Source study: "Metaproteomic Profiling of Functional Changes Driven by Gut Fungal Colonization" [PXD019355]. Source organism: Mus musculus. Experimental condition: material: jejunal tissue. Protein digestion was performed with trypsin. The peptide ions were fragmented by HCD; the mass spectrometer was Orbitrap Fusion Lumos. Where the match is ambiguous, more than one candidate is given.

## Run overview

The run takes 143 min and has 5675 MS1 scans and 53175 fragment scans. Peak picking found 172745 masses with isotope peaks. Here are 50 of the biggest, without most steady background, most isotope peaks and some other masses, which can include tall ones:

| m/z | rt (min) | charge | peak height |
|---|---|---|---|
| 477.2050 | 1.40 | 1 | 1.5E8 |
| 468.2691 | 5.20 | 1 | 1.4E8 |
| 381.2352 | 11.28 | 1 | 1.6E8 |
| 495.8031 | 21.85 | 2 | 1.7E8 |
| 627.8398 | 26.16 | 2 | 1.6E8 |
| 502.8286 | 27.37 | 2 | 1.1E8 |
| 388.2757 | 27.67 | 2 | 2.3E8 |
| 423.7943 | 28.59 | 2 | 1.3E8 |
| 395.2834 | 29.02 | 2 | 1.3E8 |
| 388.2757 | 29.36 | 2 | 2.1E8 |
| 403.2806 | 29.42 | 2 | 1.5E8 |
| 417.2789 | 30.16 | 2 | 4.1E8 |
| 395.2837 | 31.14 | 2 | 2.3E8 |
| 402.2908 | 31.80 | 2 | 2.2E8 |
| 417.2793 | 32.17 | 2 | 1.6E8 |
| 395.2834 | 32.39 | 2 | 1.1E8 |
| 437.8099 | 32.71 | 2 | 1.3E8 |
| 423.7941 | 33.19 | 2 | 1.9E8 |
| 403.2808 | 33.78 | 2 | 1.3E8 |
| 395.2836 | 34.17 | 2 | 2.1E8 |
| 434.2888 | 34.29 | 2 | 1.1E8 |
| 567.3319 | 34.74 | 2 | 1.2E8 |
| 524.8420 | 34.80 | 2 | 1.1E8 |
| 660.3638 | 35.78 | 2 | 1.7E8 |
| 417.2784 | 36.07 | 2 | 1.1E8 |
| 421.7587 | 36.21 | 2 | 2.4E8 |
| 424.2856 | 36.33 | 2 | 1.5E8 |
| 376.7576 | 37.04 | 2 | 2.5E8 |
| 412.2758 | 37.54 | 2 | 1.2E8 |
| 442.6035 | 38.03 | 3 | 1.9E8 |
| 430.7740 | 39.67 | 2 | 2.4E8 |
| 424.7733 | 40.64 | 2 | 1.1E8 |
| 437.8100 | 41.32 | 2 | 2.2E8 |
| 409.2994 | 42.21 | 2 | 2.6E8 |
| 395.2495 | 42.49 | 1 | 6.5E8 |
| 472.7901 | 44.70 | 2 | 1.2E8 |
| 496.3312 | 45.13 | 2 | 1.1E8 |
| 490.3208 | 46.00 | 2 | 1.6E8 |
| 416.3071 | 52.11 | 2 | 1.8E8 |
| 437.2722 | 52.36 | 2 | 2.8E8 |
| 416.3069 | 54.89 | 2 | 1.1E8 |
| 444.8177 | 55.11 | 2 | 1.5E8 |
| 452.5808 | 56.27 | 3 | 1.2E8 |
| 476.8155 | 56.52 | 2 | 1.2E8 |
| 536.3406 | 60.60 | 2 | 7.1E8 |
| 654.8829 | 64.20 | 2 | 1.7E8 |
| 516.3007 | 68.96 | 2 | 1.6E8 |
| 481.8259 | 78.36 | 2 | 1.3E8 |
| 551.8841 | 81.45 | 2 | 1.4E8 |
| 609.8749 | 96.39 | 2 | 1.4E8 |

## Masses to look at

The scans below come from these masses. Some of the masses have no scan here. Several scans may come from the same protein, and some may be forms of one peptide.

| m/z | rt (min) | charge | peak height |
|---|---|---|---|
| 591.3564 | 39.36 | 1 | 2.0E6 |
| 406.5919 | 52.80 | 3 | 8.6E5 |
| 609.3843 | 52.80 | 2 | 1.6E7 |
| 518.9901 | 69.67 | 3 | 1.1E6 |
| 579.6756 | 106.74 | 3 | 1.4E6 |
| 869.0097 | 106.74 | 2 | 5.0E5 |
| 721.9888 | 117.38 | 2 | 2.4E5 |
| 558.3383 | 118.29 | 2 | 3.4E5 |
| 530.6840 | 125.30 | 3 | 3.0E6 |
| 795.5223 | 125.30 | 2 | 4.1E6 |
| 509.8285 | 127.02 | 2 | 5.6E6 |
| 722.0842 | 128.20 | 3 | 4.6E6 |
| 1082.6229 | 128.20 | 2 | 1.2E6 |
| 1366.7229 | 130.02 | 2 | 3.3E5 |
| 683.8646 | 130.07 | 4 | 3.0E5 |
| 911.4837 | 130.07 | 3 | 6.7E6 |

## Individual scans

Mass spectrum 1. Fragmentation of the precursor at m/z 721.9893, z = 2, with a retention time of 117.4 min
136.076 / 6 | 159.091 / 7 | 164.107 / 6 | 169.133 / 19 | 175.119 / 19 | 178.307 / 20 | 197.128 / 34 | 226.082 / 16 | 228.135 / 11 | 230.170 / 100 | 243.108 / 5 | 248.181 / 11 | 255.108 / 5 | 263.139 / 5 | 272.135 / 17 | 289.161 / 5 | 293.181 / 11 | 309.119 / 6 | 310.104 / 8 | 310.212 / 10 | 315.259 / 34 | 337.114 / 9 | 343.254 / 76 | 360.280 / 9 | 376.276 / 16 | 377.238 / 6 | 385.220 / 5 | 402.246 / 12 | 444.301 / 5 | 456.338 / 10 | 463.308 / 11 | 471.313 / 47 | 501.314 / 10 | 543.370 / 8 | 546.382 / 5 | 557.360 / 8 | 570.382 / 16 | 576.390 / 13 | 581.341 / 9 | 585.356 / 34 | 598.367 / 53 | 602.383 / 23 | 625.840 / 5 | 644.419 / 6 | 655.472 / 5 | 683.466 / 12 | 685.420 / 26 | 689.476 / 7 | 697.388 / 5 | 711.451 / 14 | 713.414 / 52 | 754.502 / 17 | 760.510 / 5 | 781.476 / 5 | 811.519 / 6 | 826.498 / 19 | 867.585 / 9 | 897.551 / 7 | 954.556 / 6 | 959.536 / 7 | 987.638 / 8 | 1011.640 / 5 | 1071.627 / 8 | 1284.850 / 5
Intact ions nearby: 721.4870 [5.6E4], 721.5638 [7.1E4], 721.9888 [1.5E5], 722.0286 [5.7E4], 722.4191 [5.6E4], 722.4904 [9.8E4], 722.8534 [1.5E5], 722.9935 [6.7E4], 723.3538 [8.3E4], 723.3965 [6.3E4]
Peaks accounted for: 376.276 y1, 463.308 y2, 576.390 y3, 689.476 y4, 760.510 y5, 987.638 y7, 343.254 b1, 456.338 b2, 570.382 b3, 683.466 b4, 754.502 b5, 867.585 b6, 315.259 a1, 655.472 a4, 230.170 cleaved tag
ID: (tmt)-LLNLAIISK(tmt)
Confidence in the match: 99%

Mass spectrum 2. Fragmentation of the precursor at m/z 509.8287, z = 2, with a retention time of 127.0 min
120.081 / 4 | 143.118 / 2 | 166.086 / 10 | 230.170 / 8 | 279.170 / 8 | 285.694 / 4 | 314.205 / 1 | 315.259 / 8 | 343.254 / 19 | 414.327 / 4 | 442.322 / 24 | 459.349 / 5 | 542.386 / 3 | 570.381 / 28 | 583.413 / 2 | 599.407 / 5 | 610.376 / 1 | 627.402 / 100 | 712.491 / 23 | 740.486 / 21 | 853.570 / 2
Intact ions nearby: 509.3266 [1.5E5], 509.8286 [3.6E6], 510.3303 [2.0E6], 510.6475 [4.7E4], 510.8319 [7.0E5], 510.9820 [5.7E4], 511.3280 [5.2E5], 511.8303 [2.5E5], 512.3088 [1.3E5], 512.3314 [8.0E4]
Peaks accounted for: 166.086 y1, 279.170 y2, 343.254 b1, 442.322 b2, 570.381 b3, 627.402 b4, 740.486 b5, 853.570 b6, 610.376 b4-NH3, 315.259 a1, 414.327 a2, 542.386 a3, 599.407 a4, 712.491 a5, 120.081 immonium F, 230.170 cleaved tag
ID: (tmt)-LVQGILF
Confidence in the match: 99%

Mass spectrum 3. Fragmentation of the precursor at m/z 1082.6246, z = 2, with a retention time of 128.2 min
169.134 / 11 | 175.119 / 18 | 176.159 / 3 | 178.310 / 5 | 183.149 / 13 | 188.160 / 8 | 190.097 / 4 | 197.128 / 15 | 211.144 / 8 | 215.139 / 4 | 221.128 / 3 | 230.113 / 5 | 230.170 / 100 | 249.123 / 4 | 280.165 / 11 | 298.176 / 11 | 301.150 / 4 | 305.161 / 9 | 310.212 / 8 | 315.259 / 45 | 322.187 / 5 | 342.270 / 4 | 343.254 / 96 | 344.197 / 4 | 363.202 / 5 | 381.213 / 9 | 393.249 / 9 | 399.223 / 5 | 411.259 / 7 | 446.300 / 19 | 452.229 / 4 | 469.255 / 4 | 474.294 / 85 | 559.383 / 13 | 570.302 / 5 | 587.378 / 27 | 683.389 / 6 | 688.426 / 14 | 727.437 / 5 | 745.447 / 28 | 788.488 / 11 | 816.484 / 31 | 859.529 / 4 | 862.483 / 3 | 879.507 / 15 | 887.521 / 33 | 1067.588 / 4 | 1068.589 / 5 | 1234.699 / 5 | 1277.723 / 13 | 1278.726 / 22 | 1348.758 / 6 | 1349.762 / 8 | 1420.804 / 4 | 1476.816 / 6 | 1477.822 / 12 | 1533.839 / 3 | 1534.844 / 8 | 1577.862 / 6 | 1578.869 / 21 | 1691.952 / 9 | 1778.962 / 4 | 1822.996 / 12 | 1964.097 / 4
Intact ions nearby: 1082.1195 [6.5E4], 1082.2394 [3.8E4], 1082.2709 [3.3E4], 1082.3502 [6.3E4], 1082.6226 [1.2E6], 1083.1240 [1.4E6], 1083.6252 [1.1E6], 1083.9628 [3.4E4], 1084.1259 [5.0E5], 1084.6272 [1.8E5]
Peaks accounted for: 175.119 y1, 322.187 y2, 469.255 y3, 570.302 y4, 683.389 y5, 879.507 y7, 1067.588 y9, 1277.723 y11, 1348.758 y12, 1476.816 y14, 1577.862 y15, 343.254 b1, 474.294 b2, 587.378 b3, 688.426 b4, 745.447 b5, 816.484 b6, 887.521 b7, 305.161 y2-NH3, 452.229 y3-NH3, 862.483 y7-NH3, 727.437 b5-H2O, 315.259 a1, 446.300 a2, 559.383 a3, 788.488 a6, 859.529 a7, 169.134 internal-PV-CO, 183.149 internal-PI-CO, 197.128 internal-PV, 211.144 internal-PI, 215.139 internal-IT, 221.128 internal-TF-CO, 230.113 internal-TGA, 249.123 internal-TF, 280.165 internal-PIS-H2O, 298.176 internal-PIS, 301.150 internal-TGAA, 310.212 internal-PVL, 399.223 internal-PIST, 411.259 internal-TPVL, 230.170 cleaved tag, 1068.589 y9 isotope, 1349.762 y12 isotope
ID: (tmt)-LMITGAAPISTPVLTFFR
Confidence in the match: 99%

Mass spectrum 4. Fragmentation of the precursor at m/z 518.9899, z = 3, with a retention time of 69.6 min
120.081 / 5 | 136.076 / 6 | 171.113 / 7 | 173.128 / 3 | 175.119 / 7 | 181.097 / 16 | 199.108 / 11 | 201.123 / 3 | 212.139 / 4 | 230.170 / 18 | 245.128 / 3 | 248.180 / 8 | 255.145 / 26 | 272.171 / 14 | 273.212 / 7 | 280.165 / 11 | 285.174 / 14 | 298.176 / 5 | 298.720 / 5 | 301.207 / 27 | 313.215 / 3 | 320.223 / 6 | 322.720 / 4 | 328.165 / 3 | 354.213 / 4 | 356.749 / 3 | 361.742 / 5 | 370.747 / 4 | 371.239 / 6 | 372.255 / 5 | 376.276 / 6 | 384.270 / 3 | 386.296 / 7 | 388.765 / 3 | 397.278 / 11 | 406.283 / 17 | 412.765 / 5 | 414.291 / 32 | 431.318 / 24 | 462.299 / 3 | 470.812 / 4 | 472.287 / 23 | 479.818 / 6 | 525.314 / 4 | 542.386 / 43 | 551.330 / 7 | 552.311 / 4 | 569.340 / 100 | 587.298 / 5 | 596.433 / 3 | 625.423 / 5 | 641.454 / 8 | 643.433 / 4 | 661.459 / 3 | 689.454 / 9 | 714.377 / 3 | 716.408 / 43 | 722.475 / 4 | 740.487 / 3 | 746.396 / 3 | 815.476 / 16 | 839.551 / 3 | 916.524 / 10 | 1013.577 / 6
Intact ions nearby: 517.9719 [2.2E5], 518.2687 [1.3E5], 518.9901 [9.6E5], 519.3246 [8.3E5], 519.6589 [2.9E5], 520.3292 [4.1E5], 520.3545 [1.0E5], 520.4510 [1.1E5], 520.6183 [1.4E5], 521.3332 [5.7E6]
Peaks accounted for: 175.119 y1, 272.171 y2, 371.239 y3, 472.287 y4, 569.340 y5, 285.174 y5 2+, 716.408 y6, 815.476 y7, 916.524 y8, 1013.577 y9, 542.386 b3, 320.223 b4 2+, 740.487 b5, 370.747 b5 2+, 839.551 b6, 255.145 y2-NH3, 354.213 y3-NH3, 551.330 y5-H2O, 552.311 y5-NH3, 722.475 b5-H2O, 361.742 b5-H2O 2+, 171.113 internal-PT-CO, 173.128 internal-TV-CO, 181.097 internal-PT-H2O, 199.108 internal-PT, 201.123 internal-TV, 245.128 internal-FP, 280.165 internal-PTV-H2O, 298.176 internal-PTV, 120.081 immonium F, 230.170 cleaved tag
ID: ALK(tmt)PTVFPTVPR
Confidence in the match: 99%

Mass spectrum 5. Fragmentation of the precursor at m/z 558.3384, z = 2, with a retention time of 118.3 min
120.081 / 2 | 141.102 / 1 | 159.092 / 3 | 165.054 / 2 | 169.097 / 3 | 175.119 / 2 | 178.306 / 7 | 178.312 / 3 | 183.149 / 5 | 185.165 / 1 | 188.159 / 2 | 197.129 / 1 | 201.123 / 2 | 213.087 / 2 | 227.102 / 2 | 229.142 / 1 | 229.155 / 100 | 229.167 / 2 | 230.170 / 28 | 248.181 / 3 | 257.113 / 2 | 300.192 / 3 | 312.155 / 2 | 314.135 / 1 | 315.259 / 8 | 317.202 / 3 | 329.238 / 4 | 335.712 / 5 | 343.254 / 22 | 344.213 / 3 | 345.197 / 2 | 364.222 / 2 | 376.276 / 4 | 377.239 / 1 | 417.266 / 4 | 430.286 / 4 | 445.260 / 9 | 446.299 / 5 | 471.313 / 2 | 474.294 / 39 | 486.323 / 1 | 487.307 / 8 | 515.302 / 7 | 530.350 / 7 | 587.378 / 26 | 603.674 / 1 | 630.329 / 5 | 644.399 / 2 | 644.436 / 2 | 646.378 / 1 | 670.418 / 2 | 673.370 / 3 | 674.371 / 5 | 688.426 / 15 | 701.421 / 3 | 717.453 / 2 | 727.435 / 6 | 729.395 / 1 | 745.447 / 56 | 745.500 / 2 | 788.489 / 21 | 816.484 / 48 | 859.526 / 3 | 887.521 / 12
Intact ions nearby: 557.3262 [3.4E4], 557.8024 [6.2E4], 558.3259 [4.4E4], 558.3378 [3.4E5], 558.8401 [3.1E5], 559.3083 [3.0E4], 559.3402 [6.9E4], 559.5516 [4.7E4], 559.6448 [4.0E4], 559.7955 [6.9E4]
Relative to scan 3, the neutral mass is about 1048.57 Da lighter. The peaks in common include that scan's b1, b2, b3, b4, b5, b6 and b7. Moved by the same mass: that scan's y11 to 229.155 (y2 here), y12 to 300.192 (y3 here).
Peaks accounted for: 229.155 y2, 300.192 y3, 343.254 b1, 474.294 b2, 587.378 b3, 688.426 b4, 745.447 b5, 816.484 b6, 887.521 b7, 670.418 b4-H2O, 727.435 b5-H2O, 315.259 a1, 446.299 a2, 717.453 a5, 788.489 a6, 859.526 a7, 141.102 internal-AP-CO, 169.097 internal-AP, 230.170 cleaved tag
ID: (tmt)-LMITGAAPI
Confidence in the match: 99%

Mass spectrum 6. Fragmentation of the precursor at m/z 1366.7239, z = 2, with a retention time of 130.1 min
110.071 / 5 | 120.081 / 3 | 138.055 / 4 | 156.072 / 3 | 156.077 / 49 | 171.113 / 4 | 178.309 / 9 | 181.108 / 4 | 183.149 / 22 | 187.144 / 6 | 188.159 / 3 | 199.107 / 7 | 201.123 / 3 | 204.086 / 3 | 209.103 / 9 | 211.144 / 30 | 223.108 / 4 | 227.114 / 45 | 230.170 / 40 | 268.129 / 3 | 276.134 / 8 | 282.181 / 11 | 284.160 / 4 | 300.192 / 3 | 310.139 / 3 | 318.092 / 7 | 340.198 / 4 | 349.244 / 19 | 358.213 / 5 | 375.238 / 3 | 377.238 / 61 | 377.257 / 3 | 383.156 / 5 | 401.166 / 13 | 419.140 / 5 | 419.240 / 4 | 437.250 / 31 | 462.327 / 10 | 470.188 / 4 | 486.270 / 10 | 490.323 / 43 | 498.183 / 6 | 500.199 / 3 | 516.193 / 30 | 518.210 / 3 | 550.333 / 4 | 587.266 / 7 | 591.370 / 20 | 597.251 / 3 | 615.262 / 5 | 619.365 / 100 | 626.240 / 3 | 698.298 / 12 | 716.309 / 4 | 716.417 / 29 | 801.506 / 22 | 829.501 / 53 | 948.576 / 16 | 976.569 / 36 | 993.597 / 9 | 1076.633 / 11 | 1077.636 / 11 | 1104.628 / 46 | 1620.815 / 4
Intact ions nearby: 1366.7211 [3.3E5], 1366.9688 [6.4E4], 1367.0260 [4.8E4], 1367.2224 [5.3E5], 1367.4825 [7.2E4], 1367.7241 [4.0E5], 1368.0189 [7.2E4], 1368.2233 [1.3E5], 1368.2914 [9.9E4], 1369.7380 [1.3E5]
Peaks accounted for: 156.077 y1, 227.114 y2, 340.198 y3, 437.250 y4, 550.333 y5, 377.238 b1, 490.323 b2, 619.365 b3, 716.417 b4, 829.501 b5, 976.569 b6, 1104.628 b7, 209.103 y2-H2O, 419.240 y4-H2O, 349.244 a1, 462.327 a2, 591.370 a3, 801.506 a5, 948.576 a6, 1076.633 a7, 171.113 internal-PT-CO, 183.149 internal-PI-CO, 199.107 internal-PT, 201.123 internal-VT, 211.144 internal-PI, 276.134 internal-FQ, 282.181 internal-PLA, 318.092 internal-SDD, 358.213 internal-PIF, 401.166 internal-PTSD, 419.140 internal-TSDD, 486.270 internal-PIFQ, 516.193 internal-PTSDD, 615.262 internal-PTSDDV, 110.071 immonium H, 120.081 immonium F, 230.170 cleaved tag, 1077.636 a7 isotope
ID: (tmt)-FLEPIFQPTSDDVTISYLPLAH
Confidence in the match: 99%

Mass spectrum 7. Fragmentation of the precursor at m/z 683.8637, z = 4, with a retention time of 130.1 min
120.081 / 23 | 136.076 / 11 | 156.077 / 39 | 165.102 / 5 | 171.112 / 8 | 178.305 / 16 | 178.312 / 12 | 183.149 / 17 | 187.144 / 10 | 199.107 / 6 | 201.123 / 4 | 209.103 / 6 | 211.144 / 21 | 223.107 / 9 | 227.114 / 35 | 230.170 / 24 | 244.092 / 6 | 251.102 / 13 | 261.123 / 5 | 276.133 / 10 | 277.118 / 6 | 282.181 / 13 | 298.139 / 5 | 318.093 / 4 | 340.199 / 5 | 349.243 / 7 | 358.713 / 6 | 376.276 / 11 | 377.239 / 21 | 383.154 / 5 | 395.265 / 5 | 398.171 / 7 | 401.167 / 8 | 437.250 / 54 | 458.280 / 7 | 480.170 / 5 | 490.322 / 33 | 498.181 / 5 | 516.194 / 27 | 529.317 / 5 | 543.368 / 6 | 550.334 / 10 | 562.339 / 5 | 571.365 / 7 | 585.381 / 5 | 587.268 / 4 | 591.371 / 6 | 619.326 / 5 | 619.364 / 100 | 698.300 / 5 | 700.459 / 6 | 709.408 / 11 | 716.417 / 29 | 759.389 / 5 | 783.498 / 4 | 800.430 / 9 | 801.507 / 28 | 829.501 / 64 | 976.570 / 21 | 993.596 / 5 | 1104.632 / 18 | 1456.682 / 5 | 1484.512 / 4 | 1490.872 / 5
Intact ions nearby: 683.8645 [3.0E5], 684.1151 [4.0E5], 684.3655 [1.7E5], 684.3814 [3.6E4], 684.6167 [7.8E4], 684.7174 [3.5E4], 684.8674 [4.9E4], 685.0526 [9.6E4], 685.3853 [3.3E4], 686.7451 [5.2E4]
The same neutral mass as scan 6, in a different charge state and at about the same time. Recurring here: that scan's b5, b6, b7, y1, y2, y3, y4 and y5.
Peaks accounted for: 156.077 y1, 227.114 y2, 340.199 y3, 437.250 y4, 550.334 y5, 800.430 y7, 377.239 b1, 490.322 b2, 619.364 b3, 716.417 b4, 829.501 b5, 976.570 b6, 1104.632 b7, 209.103 y2-H2O, 349.243 a1, 591.371 a3, 801.507 a5, 171.112 internal-PT-CO, 183.149 internal-PI-CO, 199.107 internal-PT, 201.123 internal-VT, 211.144 internal-PI, 223.107 internal-SY-CO, 251.102 internal-SY, 276.133 internal-FQ, 282.181 internal-PLA, 318.093 internal-SDD, 395.265 internal-LPLA, 401.167 internal-PTSD, 516.194 internal-PTSDD, 120.081 immonium F, 136.076 immonium Y, 230.170 cleaved tag
ID: (tmt)-FLEPIFQPTSDDVTISYLPLAH
Confidence in the match: 99%

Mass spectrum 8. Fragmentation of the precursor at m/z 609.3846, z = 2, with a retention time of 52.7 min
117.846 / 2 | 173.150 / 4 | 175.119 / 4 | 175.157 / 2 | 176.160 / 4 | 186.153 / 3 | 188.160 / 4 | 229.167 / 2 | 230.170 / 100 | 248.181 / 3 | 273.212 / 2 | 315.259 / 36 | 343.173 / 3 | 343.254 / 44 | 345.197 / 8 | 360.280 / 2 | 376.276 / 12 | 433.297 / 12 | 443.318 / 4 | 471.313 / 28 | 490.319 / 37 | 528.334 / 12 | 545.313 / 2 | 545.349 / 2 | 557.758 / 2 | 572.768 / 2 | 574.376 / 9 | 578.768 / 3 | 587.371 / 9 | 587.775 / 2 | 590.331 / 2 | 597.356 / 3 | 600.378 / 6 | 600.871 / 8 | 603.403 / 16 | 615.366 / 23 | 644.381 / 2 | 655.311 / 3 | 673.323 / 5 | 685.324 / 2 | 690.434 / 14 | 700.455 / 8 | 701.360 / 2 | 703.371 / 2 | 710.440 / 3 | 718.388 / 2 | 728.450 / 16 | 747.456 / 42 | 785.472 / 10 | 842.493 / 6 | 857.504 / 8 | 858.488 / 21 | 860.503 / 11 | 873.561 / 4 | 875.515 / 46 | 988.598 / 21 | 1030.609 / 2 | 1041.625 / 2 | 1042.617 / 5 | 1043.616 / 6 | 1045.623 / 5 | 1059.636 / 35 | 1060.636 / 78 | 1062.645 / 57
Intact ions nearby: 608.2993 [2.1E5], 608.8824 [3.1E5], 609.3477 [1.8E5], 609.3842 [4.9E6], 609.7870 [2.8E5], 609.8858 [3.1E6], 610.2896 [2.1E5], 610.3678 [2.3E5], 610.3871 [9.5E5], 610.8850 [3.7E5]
Peaks accounted for: 376.276 y1, 433.297 y2, 490.319 y3, 603.403 y4, 690.434 y5, 747.456 y6, 875.515 y7, 343.254 b1, 471.313 b2, 528.334 b3, 615.366 b4, 728.450 b5, 785.472 b6, 842.493 b7, 857.504 y7-H2O, 858.488 y7-NH3, 597.356 b4-H2O, 710.440 b5-H2O, 315.259 a1, 443.318 a2, 587.371 a4, 700.455 a5, 600.378 p-H2O 2+, 600.871 p-NH3 2+, 230.170 cleaved tag
ID: (tmt)-IQGSLGGK(tmt)
Confidence in the match: 99%

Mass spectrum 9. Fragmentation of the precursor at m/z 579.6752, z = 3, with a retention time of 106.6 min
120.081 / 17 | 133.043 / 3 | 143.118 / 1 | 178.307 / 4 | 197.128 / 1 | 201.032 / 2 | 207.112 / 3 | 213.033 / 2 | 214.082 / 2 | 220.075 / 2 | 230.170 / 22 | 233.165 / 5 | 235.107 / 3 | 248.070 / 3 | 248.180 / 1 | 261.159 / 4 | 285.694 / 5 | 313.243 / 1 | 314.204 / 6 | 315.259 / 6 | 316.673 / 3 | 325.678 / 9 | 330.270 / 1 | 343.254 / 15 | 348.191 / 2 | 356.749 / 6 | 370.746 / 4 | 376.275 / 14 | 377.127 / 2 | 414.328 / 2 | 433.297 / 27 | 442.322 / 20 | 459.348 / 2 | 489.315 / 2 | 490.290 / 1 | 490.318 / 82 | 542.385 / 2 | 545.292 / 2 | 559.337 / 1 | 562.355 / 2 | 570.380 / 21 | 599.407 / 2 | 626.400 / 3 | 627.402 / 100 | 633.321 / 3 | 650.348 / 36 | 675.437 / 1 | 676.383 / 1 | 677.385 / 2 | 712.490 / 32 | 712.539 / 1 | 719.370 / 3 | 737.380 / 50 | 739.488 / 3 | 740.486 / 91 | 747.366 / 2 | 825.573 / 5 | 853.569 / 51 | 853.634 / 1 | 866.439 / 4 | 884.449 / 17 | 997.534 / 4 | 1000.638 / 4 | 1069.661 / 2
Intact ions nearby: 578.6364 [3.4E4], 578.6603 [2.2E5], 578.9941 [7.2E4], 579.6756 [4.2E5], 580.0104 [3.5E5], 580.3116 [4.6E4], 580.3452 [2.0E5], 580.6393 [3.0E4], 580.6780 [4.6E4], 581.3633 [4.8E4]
Compared with scan 2, this peptide measures about 718.36 Da heavier. Recurring here: that scan's b1, b2, b3, b4, b5 and b6. Shifted by that mass: that scan's y1 to 884.449 (y6 here), y2 to 997.534 (y7 here).
Peaks accounted for: 376.275 y1, 433.297 y2, 490.318 y3, 650.348 y4, 325.678 y4 2+, 737.380 y5, 884.449 y6, 997.534 y7, 343.254 b1, 442.322 b2, 570.380 b3, 627.402 b4, 740.486 b5, 853.569 b6, 1000.638 b7, 633.321 y4-NH3, 719.370 y5-H2O, 866.439 y6-H2O, 1069.661 b8-H2O, 315.259 a1, 414.328 a2, 542.385 a3, 599.407 a4, 712.490 a5, 825.573 a6, 207.112 internal-FS-CO, 220.075 internal-SC(cam)-CO, 233.165 internal-LF-CO, 235.107 internal-FS, 248.070 internal-SC(cam), 261.159 internal-LF, 348.191 internal-LFS, 120.081 immonium F, 133.043 immonium C(cam), 230.170 cleaved tag
ID: (tmt)-LVQGILFSC(cam)GGK(tmt)
Confidence in the match: 99%

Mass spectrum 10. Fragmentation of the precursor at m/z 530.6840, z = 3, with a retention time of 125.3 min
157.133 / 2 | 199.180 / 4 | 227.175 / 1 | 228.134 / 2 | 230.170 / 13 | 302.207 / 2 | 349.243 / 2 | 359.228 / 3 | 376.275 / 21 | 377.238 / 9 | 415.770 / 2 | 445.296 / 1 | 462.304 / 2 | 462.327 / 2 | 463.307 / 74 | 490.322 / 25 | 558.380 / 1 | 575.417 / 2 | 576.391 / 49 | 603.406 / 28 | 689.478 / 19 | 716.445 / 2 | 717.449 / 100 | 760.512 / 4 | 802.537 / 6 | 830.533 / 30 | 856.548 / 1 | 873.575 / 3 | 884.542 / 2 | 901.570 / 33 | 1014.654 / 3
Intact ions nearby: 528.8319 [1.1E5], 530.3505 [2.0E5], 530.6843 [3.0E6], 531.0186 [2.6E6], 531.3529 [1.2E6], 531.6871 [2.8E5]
Against scan 1, the neutral mass is about 147.07 Da heavier. Recurring here: scan 1's y1, y2, y3, y4 and y5. Moved by the same mass: scan 1's b1 to 490.322 (b2 here), b2 to 603.406 (b3 here), b3 to 717.449 (b4 here), b4 to 830.533 (b5 here), b5 to 901.570 (b6 here).
Peaks accounted for: 376.275 y1, 463.307 y2, 576.391 y3, 689.478 y4, 760.512 y5, 377.238 b1, 490.322 b2, 603.406 b3, 717.449 b4, 830.533 b5, 901.570 b6, 1014.654 b7, 445.296 y2-H2O, 558.380 y3-H2O, 884.542 b6-NH3, 349.243 a1, 462.327 a2, 575.417 a3, 802.537 a5, 873.575 a6, 199.180 internal-LL-CO, 227.175 internal-LL, 228.134 internal-LN, 230.170 cleaved tag
ID: (tmt)-FLLNLAIISK(tmt)
Confidence in the match: 99%

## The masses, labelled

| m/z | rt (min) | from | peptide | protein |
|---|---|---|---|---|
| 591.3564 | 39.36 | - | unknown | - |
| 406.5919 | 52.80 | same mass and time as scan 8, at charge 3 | (tmt)-IQGSLGGK(tmt) | Acsl5 |
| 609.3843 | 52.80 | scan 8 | (tmt)-IQGSLGGK(tmt) | Acsl5 |
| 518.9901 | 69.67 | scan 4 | ALK(tmt)PTVFPTVPR | Acsl5 |
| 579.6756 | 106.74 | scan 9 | (tmt)-LVQGILFSC(cam)GGK(tmt) | Acsl5 |
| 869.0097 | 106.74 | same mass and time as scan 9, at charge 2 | (tmt)-LVQGILFSC(cam)GGK(tmt) | Acsl5 |
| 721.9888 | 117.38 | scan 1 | (tmt)-LLNLAIISK(tmt) | Acsl5 |
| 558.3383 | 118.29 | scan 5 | (tmt)-LMITGAAPI | Acsl5 |
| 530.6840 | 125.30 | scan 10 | (tmt)-FLLNLAIISK(tmt) | Acsl5 |
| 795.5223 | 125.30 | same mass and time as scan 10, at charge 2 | (tmt)-FLLNLAIISK(tmt) | Acsl5 |
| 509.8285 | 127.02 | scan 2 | (tmt)-LVQGILF | Acsl5 |
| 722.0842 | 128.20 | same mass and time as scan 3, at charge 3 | (tmt)-LMITGAAPISTPVLTFFR | Acsl5 |
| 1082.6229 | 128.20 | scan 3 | (tmt)-LMITGAAPISTPVLTFFR | Acsl5 |
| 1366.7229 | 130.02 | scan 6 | (tmt)-FLEPIFQPTSDDVTISYLPLAH | Acsl5 |
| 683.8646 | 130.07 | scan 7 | (tmt)-FLEPIFQPTSDDVTISYLPLAH | Acsl5 |
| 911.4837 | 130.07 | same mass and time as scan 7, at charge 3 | (tmt)-FLEPIFQPTSDDVTISYLPLAH | Acsl5 |

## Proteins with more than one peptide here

- Scans 1, 2, 3, 4, 5, 6, 7, 8, 9 and 10: 9 peptides of Long-chain-fatty-acid--CoA ligase 5 (Acsl5, Q8JZR0). These scans cover residues 288-309, 314-325, 342-353, 373-382, 405-412 and 415-432 of its 683 residues.